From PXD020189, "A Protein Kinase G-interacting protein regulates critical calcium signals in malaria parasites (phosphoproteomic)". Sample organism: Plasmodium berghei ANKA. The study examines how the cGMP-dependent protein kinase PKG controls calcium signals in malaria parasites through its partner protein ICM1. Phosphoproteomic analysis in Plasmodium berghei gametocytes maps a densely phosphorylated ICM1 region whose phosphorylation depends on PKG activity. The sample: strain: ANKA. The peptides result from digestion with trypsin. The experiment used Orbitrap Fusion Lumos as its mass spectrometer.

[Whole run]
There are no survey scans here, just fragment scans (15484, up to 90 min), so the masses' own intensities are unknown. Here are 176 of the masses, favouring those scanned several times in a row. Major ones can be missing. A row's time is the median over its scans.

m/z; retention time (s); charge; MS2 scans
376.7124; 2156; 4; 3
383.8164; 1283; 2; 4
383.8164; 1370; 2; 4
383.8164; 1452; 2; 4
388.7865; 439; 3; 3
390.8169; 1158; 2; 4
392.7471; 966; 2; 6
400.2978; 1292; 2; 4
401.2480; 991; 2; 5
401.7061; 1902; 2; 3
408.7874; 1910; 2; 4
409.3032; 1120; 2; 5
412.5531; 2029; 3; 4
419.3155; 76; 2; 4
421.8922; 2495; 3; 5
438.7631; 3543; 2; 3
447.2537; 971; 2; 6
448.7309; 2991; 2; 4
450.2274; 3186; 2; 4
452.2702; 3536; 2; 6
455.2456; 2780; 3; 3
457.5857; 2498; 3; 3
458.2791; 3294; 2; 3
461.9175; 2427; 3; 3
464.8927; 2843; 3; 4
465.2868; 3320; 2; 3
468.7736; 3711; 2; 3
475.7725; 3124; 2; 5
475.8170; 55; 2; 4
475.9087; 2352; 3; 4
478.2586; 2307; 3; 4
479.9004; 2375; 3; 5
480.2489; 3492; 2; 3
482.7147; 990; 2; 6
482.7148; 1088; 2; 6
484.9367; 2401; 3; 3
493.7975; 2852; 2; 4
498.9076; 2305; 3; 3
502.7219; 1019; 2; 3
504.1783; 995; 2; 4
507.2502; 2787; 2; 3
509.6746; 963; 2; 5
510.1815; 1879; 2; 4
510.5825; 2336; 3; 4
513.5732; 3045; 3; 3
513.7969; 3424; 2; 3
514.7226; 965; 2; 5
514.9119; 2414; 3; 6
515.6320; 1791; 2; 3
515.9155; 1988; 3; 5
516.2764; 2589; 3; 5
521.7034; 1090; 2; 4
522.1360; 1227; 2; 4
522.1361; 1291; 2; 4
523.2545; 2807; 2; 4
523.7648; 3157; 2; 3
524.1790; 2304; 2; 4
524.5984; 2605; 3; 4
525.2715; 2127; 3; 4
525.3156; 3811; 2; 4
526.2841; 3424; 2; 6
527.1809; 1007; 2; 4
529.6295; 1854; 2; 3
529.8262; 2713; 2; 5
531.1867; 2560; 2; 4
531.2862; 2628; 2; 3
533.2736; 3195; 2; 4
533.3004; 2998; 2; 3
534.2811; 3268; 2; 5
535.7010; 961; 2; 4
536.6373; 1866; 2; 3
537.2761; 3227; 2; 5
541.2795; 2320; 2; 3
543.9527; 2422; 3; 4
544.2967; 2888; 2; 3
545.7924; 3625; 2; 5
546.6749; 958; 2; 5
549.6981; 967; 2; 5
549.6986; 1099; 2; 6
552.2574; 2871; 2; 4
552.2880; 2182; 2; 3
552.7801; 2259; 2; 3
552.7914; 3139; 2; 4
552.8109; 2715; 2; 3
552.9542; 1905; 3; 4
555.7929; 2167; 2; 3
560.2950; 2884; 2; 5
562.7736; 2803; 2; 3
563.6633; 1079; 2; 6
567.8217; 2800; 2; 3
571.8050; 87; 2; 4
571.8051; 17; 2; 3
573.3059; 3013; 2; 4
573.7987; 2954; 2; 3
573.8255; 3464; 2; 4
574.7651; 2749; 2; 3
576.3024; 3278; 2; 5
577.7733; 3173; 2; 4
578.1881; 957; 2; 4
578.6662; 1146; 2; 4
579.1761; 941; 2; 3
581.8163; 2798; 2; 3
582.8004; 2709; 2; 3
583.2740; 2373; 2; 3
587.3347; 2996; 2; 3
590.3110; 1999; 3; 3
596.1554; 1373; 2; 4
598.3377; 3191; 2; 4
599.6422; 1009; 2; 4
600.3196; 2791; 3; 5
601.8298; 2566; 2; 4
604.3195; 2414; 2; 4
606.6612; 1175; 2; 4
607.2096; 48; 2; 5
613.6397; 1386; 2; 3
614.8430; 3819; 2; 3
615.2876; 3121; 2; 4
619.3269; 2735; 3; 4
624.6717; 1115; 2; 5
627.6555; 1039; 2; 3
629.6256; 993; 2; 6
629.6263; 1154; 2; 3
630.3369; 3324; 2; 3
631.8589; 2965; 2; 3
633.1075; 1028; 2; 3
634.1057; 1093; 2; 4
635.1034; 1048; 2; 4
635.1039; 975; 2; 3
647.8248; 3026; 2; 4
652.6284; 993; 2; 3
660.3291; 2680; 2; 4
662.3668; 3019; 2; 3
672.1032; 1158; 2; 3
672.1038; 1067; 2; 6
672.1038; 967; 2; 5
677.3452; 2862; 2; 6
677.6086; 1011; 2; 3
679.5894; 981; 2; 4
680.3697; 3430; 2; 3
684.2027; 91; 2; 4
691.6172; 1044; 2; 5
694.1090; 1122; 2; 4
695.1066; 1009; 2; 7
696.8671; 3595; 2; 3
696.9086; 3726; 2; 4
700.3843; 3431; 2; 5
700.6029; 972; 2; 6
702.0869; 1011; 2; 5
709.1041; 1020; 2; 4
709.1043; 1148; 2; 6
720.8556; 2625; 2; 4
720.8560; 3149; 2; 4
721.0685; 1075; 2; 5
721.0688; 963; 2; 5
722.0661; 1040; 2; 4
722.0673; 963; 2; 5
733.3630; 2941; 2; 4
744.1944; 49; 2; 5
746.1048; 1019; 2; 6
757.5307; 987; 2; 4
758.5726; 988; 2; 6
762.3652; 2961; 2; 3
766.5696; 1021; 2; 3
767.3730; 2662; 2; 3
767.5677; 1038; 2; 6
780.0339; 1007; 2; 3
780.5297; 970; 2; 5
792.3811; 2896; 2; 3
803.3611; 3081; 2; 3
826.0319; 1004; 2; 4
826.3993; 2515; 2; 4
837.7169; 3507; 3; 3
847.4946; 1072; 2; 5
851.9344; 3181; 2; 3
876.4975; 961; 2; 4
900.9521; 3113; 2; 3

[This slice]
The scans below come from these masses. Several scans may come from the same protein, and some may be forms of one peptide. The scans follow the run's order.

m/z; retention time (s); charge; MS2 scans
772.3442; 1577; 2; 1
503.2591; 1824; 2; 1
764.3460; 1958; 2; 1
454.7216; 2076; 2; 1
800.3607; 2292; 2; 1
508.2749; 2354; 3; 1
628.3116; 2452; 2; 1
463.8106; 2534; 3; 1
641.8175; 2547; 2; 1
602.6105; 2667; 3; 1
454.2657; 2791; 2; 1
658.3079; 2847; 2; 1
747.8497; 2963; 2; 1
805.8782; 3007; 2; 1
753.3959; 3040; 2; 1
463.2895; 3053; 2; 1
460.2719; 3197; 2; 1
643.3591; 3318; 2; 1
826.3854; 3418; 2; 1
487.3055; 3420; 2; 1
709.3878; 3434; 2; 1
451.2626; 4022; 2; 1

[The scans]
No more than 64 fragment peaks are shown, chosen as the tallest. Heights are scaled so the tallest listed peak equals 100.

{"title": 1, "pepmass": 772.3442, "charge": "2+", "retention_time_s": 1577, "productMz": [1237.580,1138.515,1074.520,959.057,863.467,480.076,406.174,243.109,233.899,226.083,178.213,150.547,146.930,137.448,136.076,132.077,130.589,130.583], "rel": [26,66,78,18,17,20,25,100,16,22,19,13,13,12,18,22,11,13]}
Sequences that fit:
- NQYPSTSGTQGM(+15.99)TR: 60%
Protein: Plasmodium RESA N-terminal domain-containing protein (PBANKA_1229000, A0A509AMG6), if the peptide is right
Fragment matches: {"1138.515": "y11+", "243.109": "b2+", "406.174": "b3+", "1074.520": "y11-CH4SO+", "1237.580": "y12-CH4SO+", "226.083": "b2-NH3+", "136.076": "immonium Y"}

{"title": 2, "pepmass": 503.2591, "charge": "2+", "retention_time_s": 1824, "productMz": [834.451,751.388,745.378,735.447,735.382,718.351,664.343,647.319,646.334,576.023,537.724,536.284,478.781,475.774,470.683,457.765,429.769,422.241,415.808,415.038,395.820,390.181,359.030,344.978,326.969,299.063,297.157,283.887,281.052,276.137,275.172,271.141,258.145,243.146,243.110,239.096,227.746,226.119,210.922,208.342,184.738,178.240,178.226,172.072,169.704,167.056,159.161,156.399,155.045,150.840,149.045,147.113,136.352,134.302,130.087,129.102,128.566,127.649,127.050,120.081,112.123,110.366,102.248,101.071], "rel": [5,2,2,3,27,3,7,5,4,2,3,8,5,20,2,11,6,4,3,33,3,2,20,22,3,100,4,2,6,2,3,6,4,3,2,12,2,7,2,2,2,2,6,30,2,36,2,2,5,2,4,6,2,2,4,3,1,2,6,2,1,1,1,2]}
Sequences that fit:
- GNVAQNFQK: 99%
Protein: Plasmodium RESA N-terminal domain-containing protein (PBANKA_1229000, A0A509AMG6)
Fragment matches: {"147.113": "y1+", "275.172": "y2+", "422.241": "y3+", "536.284": "y4+", "664.343": "y5+", "735.382": "y6+", "834.451": "y7+", "172.072": "b2+", "271.141": "b3+", "129.102": "y1-H2O+", "130.087": "y1-NH3+", "258.145": "y2-NH3+", "647.319": "y5-NH3+", "718.351": "y6-NH3+", "155.045": "b2-NH3+", "243.146": "a3+", "390.181": "internal QNF", "101.071": "immonium Q", "120.081": "immonium F"}

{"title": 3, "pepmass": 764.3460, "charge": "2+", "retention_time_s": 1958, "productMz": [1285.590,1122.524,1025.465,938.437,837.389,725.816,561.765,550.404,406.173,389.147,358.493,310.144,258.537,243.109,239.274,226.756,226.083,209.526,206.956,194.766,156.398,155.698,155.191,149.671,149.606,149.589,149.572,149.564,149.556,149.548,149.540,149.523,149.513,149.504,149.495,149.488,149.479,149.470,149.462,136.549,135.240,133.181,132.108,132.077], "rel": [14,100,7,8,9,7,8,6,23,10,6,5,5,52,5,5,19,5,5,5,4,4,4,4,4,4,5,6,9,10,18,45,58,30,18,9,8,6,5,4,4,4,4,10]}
Sequences that fit:
- NQYPSTSGTQGMTR: 90%
Protein: Plasmodium RESA N-terminal domain-containing protein (PBANKA_1229000, A0A509AMG6)
Fragment matches: {"837.389": "y8+", "938.437": "y9+", "1025.465": "y10+", "1122.524": "y11+", "561.765": "y11++", "1285.590": "y12+", "243.109": "b2+", "406.173": "b3+", "226.083": "b2-NH3+", "389.147": "b3-NH3+"}

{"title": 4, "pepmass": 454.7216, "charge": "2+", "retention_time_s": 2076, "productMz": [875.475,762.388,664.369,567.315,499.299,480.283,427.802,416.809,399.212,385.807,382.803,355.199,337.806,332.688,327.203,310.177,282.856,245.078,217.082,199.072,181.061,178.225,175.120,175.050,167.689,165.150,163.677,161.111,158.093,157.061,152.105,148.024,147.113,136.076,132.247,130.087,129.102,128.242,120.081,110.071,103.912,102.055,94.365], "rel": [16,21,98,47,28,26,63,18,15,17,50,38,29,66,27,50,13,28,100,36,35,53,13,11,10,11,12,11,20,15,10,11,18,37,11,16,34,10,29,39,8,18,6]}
Sequences that fit:
- DEPSGLYK: 99%
Protein: Plasmodium RESA N-terminal domain-containing protein (PBANKA_1229000, A0A509AMG6)
Fragment matches: {"147.113": "y1+", "310.177": "y2+", "480.283": "y4+", "567.315": "y5+", "664.369": "y6+", "332.688": "y6++", "245.078": "b2+", "129.102": "y1-H2O+", "130.087": "y1-NH3+", "217.082": "a2+", "355.199": "internal PSGL", "102.055": "immonium E", "136.076": "immonium Y"}

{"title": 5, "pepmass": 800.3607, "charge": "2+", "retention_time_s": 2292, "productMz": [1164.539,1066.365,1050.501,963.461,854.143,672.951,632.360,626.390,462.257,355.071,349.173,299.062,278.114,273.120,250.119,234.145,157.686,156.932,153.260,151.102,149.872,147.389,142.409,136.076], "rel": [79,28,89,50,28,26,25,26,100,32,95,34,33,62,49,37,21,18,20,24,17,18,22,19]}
Sequences that fit:
- ASNYNSDTDAVIDSK: 99%
Protein: Plasmodium RESA N-terminal domain-containing protein (PBANKA_1229000, A0A509AMG6)
Fragment matches: {"234.145": "y2+", "349.173": "y3+", "462.257": "y4+", "632.360": "y6+", "963.461": "y9+", "1050.501": "y10+", "1164.539": "y11+", "273.120": "b3+", "250.119": "internal NY-CO", "278.114": "internal NY", "136.076": "immonium Y"}

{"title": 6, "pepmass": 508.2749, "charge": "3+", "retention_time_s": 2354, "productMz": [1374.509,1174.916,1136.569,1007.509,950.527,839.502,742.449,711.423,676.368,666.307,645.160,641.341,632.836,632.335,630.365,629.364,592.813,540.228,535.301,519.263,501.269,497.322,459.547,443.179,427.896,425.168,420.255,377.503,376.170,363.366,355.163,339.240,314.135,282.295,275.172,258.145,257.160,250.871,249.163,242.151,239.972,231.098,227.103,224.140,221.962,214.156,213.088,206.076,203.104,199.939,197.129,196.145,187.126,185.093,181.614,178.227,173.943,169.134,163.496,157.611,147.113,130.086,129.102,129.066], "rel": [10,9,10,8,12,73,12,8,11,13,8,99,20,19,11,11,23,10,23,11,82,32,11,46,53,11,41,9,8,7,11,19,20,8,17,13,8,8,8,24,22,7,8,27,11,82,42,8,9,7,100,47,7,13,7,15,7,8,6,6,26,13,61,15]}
Sequences that fit:
- QLPDTEPLKPEQK: 99%
Protein: Plasmodium RESA N-terminal domain-containing protein (PBANKA_1229000, A0A509AMG6)
Fragment matches: {"147.113": "y1+", "275.172": "y2+", "501.269": "y4+", "629.364": "y5+", "742.449": "y6+", "839.502": "y7+", "420.255": "y7++", "535.301": "y9++", "592.813": "y10++", "641.341": "y11++", "427.896": "y11+++", "242.151": "b2+", "129.102": "y1-H2O+", "130.086": "y1-NH3+", "257.160": "y2-H2O+", "258.145": "y2-NH3+", "950.527": "y8-H2O+", "632.335": "y11-H2O++", "224.140": "b2-H2O+", "666.307": "b6-H2O+", "214.156": "a2+", "185.093": "internal PD-CO", "203.104": "internal TE-CO", "213.088": "internal PD", "227.103": "internal EP", "231.098": "internal TE", "314.135": "internal PDT", "339.240": "internal PLK", "355.163": "internal PEQ", "443.179": "internal PDTE", "540.228": "internal PDTEP", "632.836": "y11-H2O++ 13C"}

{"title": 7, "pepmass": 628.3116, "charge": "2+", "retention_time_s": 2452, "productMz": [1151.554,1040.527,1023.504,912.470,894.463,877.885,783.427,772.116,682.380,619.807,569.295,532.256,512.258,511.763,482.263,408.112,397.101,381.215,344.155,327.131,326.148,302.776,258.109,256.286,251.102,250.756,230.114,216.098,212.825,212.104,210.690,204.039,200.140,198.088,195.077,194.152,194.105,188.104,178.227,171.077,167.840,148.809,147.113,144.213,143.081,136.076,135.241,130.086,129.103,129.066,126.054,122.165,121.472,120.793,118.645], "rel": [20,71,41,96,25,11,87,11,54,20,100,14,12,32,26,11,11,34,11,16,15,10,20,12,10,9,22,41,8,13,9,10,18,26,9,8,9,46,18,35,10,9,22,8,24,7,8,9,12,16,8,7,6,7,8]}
Sequences that fit:
- NTQETISTSFK: 99%
Protein: Plasmodium RESA N-terminal domain-containing protein (PBANKA_1229000, A0A509AMG6)
Fragment matches: {"147.113": "y1+", "381.215": "y3+", "482.263": "y4+", "569.295": "y5+", "682.380": "y6+", "783.427": "y7+", "912.470": "y8+", "1040.527": "y9+", "216.098": "b2+", "344.155": "b3+", "129.103": "y1-H2O+", "130.086": "y1-NH3+", "894.463": "y8-H2O+", "1023.504": "y9-NH3+", "511.763": "y9-H2O++", "512.258": "y9-NH3++", "198.088": "b2-H2O+", "326.148": "b3-H2O+", "327.131": "b3-NH3+", "188.104": "a2+", "619.807": "precursor-NH3++", "212.104": "internal TQ-H2O", "230.114": "internal TQ", "258.109": "internal QE"}

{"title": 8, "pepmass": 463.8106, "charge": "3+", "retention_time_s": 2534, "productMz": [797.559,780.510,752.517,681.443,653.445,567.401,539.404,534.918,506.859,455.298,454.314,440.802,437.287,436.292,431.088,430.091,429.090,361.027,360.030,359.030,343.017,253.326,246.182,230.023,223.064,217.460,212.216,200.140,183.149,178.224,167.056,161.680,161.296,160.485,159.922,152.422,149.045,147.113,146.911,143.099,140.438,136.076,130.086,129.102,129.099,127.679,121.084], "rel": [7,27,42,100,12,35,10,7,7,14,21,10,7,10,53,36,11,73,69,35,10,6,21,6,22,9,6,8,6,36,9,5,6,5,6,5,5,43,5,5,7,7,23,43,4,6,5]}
Sequences that fit: none found

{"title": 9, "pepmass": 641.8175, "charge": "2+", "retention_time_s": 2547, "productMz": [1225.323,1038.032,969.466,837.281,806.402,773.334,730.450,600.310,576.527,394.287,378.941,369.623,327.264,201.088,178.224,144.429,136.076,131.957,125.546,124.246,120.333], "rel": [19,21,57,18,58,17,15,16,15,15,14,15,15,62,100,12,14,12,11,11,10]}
Sequences that fit:
- AELYSSINETR: 90%
Protein: Allantoicase domain-containing protein (PBANKA_0213200, A0A509ACR6)
Fragment matches: {"806.402": "y7+", "969.466": "y8+", "201.088": "b2+", "136.076": "immonium Y"}

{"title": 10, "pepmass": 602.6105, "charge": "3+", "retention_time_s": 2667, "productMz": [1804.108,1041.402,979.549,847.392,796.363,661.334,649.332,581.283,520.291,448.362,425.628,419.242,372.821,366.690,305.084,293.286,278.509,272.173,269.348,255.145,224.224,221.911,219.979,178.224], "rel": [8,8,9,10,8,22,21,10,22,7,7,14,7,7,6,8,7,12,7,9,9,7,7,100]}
Sequences that fit:
- KPYASNFSDM(+15.99)ETFPR: 90%
Protein: Plasmodium RESA N-terminal domain-containing protein (PBANKA_1229000, A0A509AMG6)
Fragment matches: {"272.173": "y2+", "419.242": "y3+", "520.291": "y4+", "649.332": "y5+", "796.363": "y6+", "661.334": "b6+", "255.145": "y2-NH3+", "581.283": "precursor-CH4SO+++"}

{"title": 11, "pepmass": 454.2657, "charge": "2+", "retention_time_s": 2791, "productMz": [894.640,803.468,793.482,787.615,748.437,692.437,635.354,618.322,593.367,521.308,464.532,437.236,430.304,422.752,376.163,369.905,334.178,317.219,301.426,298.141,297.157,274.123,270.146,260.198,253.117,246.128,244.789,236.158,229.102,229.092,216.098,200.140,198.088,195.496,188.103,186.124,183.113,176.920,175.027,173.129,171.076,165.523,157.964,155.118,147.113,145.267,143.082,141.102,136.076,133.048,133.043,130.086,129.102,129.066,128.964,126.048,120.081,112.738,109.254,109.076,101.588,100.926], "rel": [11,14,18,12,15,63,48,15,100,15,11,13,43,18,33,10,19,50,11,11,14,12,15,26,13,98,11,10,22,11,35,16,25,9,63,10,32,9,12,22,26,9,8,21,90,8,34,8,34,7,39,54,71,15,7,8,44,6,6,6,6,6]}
Sequences that fit:
- NTVYIGIK: 99%
Protein: Gamma-tubulin complex component, putative (PBANKA_0834300, A0A509AP90)
Fragment matches: {"147.113": "y1+", "260.198": "y2+", "317.219": "y3+", "430.304": "y4+", "593.367": "y5+", "692.437": "y6+", "793.482": "y7+", "216.098": "b2+", "129.102": "y1-H2O+", "130.086": "y1-NH3+", "198.088": "b2-H2O+", "297.157": "b3-H2O+", "298.141": "b3-NH3+", "188.103": "a2+", "334.178": "internal YIG", "136.076": "immonium Y"}

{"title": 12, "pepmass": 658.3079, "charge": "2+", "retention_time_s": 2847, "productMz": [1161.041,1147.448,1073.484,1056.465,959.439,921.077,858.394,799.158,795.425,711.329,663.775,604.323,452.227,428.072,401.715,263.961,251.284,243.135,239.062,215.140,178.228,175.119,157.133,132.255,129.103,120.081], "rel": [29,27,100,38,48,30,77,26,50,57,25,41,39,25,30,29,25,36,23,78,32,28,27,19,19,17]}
Sequences that fit:
- IENTFC(+57.02)VYNR: 99%
Protein: Gamma-tubulin complex component, putative (PBANKA_0834300, A0A509AP90)
Fragment matches: {"175.119": "y1+", "452.227": "y3+", "711.329": "y5+", "858.394": "y6+", "959.439": "y7+", "1073.484": "y8+", "243.135": "b2+", "1056.465": "y8-NH3+", "215.140": "a2+", "120.081": "immonium F"}

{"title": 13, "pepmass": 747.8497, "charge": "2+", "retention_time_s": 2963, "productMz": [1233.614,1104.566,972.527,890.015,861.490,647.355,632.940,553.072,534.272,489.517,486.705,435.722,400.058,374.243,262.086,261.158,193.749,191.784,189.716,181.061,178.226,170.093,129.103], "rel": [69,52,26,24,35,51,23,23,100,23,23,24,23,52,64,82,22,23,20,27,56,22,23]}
Sequences that fit:
- NM(+15.99)ENETLIC(+57.02)LNK: 99%
Protein: Gamma-tubulin complex component, putative (PBANKA_0834300, A0A509AP90)
Fragment matches: {"261.158": "y2+", "374.243": "y3+", "534.272": "y4+", "647.355": "y5+", "861.490": "y7+", "1104.566": "y9+", "1233.614": "y10+", "262.086": "b2+", "129.103": "y1-H2O+", "972.527": "y8-H2O+"}

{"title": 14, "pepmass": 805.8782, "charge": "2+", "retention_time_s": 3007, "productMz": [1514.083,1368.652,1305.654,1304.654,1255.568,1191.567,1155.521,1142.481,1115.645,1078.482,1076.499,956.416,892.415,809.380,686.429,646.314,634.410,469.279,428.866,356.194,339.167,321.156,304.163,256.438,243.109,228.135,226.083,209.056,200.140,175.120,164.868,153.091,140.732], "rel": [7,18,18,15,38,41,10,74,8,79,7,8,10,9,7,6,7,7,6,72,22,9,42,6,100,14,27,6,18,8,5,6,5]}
Sequences that fit:
- NQLIGEM(+15.99)YNIDER: 99%
Protein: Plasmodium RESA N-terminal domain-containing protein (PBANKA_1229000, A0A509AMG6)
Fragment matches: {"175.120": "y1+", "304.163": "y2+", "646.314": "y5+", "809.380": "y6+", "956.416": "y7+", "1142.481": "y9+", "1255.568": "y10+", "1368.652": "y11+", "243.109": "b2+", "356.194": "b3+", "469.279": "b4+", "892.415": "y7-CH4SO+", "1078.482": "y9-CH4SO+", "1191.567": "y10-CH4SO+", "1304.654": "y11-CH4SO+", "226.083": "b2-NH3+", "339.167": "b3-NH3+", "200.140": "internal NI-CO", "228.135": "internal NI", "1305.654": "y11-CH4SO+ 13C"}

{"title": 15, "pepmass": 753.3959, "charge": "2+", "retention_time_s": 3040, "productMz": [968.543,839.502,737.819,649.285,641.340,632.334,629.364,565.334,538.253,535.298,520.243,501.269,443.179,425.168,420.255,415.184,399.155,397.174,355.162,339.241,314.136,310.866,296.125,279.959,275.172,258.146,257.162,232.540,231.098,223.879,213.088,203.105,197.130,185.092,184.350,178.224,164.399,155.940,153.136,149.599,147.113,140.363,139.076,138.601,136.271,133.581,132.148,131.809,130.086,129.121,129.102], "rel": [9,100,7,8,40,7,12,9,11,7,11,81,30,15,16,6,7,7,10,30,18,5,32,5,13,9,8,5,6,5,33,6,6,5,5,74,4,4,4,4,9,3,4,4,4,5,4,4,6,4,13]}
Against scan 6, the neutral mass is about 17.03 Da lighter. Recurring here: scan 6's y1+, y2+, y4+, y5+, y7+, y7++, y9++ and y11++.
Sequences that fit:
- (-17.03)-QLPDTEPLKPEQK: 99%
Protein: Plasmodium RESA N-terminal domain-containing protein (PBANKA_1229000, A0A509AMG6)
Fragment matches: {"147.113": "y1+", "275.172": "y2+", "501.269": "y4+", "629.364": "y5+", "839.502": "y7+", "420.255": "y7++", "968.543": "y8+", "535.298": "y9++", "641.340": "y11++", "538.253": "b5+", "129.102": "y1-H2O+", "130.086": "y1-NH3+", "257.162": "y2-H2O+", "258.146": "y2-NH3+", "632.334": "y11-H2O++", "520.243": "b5-H2O+", "649.285": "b6-H2O+", "197.130": "a2+", "185.092": "internal PD-CO", "203.105": "internal TE-CO", "213.088": "internal PD", "231.098": "internal TE", "296.125": "internal PDT-H2O", "314.136": "internal PDT", "339.241": "internal PLK", "355.162": "internal PEQ", "443.179": "internal PDTE", "565.334": "internal PLKPE"}

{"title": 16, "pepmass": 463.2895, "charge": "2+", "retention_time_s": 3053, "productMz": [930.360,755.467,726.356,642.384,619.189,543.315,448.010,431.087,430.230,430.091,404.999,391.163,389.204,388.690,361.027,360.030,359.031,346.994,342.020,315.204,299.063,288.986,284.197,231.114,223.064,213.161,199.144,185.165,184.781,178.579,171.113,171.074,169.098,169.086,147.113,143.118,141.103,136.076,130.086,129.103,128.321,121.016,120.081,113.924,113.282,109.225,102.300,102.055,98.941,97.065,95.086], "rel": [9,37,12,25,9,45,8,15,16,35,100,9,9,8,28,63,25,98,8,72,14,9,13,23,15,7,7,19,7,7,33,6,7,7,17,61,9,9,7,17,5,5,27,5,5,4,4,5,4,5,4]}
Sequences that fit:
- AVLVIDPAK: 99%
Protein: Fructose-bisphosphate aldolase 2 (ALDO2, P49577)
Fragment matches: {"147.113": "y1+", "315.204": "y3+", "430.230": "y4+", "543.315": "y5+", "642.384": "y6+", "755.467": "y7+", "171.113": "b2+", "284.197": "b3+", "129.103": "y1-H2O+", "130.086": "y1-NH3+", "143.118": "a2+"}

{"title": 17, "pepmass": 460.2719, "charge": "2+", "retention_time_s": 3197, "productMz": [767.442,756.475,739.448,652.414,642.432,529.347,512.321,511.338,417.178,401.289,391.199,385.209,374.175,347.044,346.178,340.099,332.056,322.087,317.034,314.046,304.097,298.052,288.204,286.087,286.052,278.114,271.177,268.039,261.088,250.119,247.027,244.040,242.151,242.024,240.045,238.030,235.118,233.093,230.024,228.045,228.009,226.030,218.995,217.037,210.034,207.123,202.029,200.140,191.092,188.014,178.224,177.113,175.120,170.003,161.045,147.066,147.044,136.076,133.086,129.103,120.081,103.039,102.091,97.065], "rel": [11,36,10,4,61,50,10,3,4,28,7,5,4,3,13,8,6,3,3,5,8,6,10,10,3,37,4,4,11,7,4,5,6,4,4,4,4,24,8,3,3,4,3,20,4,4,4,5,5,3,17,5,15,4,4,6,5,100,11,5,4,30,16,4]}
Sequences that fit:
- YNIQILR: 99%
Protein: Gamma-tubulin complex component, putative (PBANKA_0834300, A0A509AP90)
Fragment matches: {"175.120": "y1+", "288.204": "y2+", "401.289": "y3+", "529.347": "y4+", "642.432": "y5+", "756.475": "y6+", "278.114": "b2+", "391.199": "b3+", "271.177": "y2-NH3+", "511.338": "y4-H2O+", "512.321": "y4-NH3+", "739.448": "y6-NH3+", "261.088": "b2-NH3+", "374.175": "b3-NH3+", "250.119": "a2+", "242.151": "internal IQ", "136.076": "immonium Y"}

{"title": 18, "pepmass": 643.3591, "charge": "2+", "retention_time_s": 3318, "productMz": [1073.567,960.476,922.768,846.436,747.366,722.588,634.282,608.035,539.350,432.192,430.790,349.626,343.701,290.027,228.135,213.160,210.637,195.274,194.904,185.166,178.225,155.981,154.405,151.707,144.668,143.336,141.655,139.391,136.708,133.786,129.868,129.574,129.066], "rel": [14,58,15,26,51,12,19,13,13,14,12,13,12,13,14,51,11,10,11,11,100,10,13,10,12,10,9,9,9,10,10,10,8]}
Sequences that fit:
- VLINVIDESQR: 99%
Protein: Gamma-tubulin complex component, putative (PBANKA_0834300, A0A509AP90)
Fragment matches: {"634.282": "y5+", "747.366": "y6+", "846.436": "y7+", "960.476": "y8+", "1073.567": "y9+", "213.160": "b2+", "185.166": "a2+"}

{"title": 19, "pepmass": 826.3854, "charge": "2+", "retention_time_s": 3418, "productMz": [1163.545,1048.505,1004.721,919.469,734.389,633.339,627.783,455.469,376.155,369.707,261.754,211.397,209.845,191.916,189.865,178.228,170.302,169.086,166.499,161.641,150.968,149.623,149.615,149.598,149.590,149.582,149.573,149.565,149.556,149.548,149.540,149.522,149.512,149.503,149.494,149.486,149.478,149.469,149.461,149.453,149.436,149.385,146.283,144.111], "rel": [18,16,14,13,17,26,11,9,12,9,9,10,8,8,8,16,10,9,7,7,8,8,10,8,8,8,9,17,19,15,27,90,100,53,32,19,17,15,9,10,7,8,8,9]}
Sequences that fit:
- IDM(+15.99)LDENATPDVFR: 90%
Protein: Plasmodium RESA N-terminal domain-containing protein (PBANKA_1229000, A0A509AMG6)
Fragment matches: {"633.339": "y5+", "734.389": "y6+", "919.469": "y8+", "1048.505": "y9+", "1163.545": "y10+", "376.155": "b3+"}

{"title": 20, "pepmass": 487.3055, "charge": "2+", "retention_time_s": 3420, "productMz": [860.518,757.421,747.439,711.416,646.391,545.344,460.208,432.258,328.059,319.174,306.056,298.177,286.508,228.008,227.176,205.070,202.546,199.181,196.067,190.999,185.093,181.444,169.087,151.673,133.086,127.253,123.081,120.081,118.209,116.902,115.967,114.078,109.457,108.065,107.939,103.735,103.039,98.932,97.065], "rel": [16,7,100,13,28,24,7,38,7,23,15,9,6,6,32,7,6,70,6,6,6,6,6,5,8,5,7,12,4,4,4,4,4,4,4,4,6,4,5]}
Sequences that fit:
- LLTTILGSR: 99%
Protein: FANCJ-like helicase, putative (PBANKA_1034100, A0A509ALM8)
Fragment matches: {"319.174": "y3+", "432.258": "y4+", "545.344": "y5+", "646.391": "y6+", "747.439": "y7+", "860.518": "y8+", "227.176": "b2+", "199.181": "a2+"}

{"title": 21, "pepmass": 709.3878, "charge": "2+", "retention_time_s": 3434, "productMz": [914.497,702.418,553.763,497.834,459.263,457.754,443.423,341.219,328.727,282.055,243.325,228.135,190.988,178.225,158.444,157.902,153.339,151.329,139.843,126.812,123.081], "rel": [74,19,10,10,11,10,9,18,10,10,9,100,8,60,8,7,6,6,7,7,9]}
Sequences that fit:
- LNIYPDGGINTIK: 90%
Protein: Allantoicase domain-containing protein (PBANKA_0213200, A0A509ACR6)
Fragment matches: {"702.418": "y7+", "914.497": "y9+", "457.754": "y9++", "228.135": "b2+", "341.219": "b3+"}

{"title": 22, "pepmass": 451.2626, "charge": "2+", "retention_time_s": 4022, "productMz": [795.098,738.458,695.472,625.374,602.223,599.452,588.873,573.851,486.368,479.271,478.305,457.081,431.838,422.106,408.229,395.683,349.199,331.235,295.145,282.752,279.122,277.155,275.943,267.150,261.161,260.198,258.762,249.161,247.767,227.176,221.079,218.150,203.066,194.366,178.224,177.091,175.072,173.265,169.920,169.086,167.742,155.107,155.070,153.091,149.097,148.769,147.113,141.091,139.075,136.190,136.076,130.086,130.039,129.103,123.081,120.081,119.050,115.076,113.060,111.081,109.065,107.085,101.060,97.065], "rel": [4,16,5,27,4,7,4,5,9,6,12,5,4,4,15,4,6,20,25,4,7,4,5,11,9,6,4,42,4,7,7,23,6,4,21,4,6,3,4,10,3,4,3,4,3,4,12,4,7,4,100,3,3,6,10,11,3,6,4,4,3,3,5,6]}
Sequences that fit:
- YLFFIAK: 99%
Protein: Gamma-tubulin complex component, putative (PBANKA_0834300, A0A509AP90)
Fragment matches: {"147.113": "y1+", "218.150": "y2+", "331.235": "y3+", "478.305": "y4+", "625.374": "y5+", "738.458": "y6+", "277.155": "b2+", "129.103": "y1-H2O+", "130.086": "y1-NH3+", "249.161": "a2+", "261.161": "internal LF", "267.150": "internal FF-CO", "295.145": "internal FF", "408.229": "internal LFF", "479.271": "internal FFIA", "120.081": "immonium F", "136.076": "immonium Y"}

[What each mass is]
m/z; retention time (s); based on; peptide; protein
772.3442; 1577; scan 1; NQYPSTSGTQGM(+15.99)TR (uncertain); Plasmodium RESA N-terminal domain-containing protein (A0A509AMG6), if the peptide is right
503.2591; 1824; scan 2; GNVAQNFQK; Plasmodium RESA N-terminal domain-containing protein (A0A509AMG6)
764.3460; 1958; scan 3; NQYPSTSGTQGMTR; Plasmodium RESA N-terminal domain-containing protein (A0A509AMG6)
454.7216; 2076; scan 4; DEPSGLYK; Plasmodium RESA N-terminal domain-containing protein (A0A509AMG6)
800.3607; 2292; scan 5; ASNYNSDTDAVIDSK; Plasmodium RESA N-terminal domain-containing protein (A0A509AMG6)
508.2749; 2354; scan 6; QLPDTEPLKPEQK; Plasmodium RESA N-terminal domain-containing protein (A0A509AMG6)
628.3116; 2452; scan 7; NTQETISTSFK; Plasmodium RESA N-terminal domain-containing protein (A0A509AMG6)
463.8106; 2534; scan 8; no label; -
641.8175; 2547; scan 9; AELYSSINETR; Allantoicase domain-containing protein (A0A509ACR6)
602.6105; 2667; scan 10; KPYASNFSDM(+15.99)ETFPR; Plasmodium RESA N-terminal domain-containing protein (A0A509AMG6)
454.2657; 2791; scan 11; NTVYIGIK; Gamma-tubulin complex component, putative (A0A509AP90)
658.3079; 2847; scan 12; IENTFC(+57.02)VYNR; Gamma-tubulin complex component, putative (A0A509AP90)
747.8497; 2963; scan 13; NM(+15.99)ENETLIC(+57.02)LNK; Gamma-tubulin complex component, putative (A0A509AP90)
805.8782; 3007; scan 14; NQLIGEM(+15.99)YNIDER; Plasmodium RESA N-terminal domain-containing protein (A0A509AMG6)
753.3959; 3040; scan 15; (-17.03)-QLPDTEPLKPEQK; Plasmodium RESA N-terminal domain-containing protein (A0A509AMG6)
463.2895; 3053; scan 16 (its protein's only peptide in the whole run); AVLVIDPAK; ALDO2 (rests on one peptide)
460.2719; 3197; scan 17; YNIQILR; Gamma-tubulin complex component, putative (A0A509AP90)
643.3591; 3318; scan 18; VLINVIDESQR; Gamma-tubulin complex component, putative (A0A509AP90)
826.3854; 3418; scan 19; IDM(+15.99)LDENATPDVFR; Plasmodium RESA N-terminal domain-containing protein (A0A509AMG6)
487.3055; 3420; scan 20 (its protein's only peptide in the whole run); LLTTILGSR; FANCJ-like helicase, putative (A0A509ALM8) (rests on one peptide)
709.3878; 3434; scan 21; LNIYPDGGINTIK; Allantoicase domain-containing protein (A0A509ACR6)
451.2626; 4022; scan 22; YLFFIAK; Gamma-tubulin complex component, putative (A0A509AP90)

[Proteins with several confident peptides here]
- Scans 2, 3, 4, 5, 6, 7, 10, 14, 15 and 19: 9 peptides of Plasmodium RESA N-terminal domain-containing protein (PBANKA_1229000, A0A509AMG6). These scans cover residues 157-165, 292-304, 653-660, 716-729, 800-812, 832-846, 941-951, 966-980 and 1008-1021 of its 1139 residues. Scan 1 may belong here too.
- Scans 9 and 21: 2 peptides of Allantoicase domain-containing protein (PBANKA_0213200, A0A509ACR6). These scans cover residues 1580-1590 and 2327-2339 of its 2347 residues.
- Scans 11, 12, 13, 17, 18 and 22: 6 peptides of Gamma-tubulin complex component, putative (PBANKA_0834300, A0A509AP90). These scans cover residues 128-134, 397-406, 520-526, 566-573, 588-598 and 1077-1088 of its 1242 residues.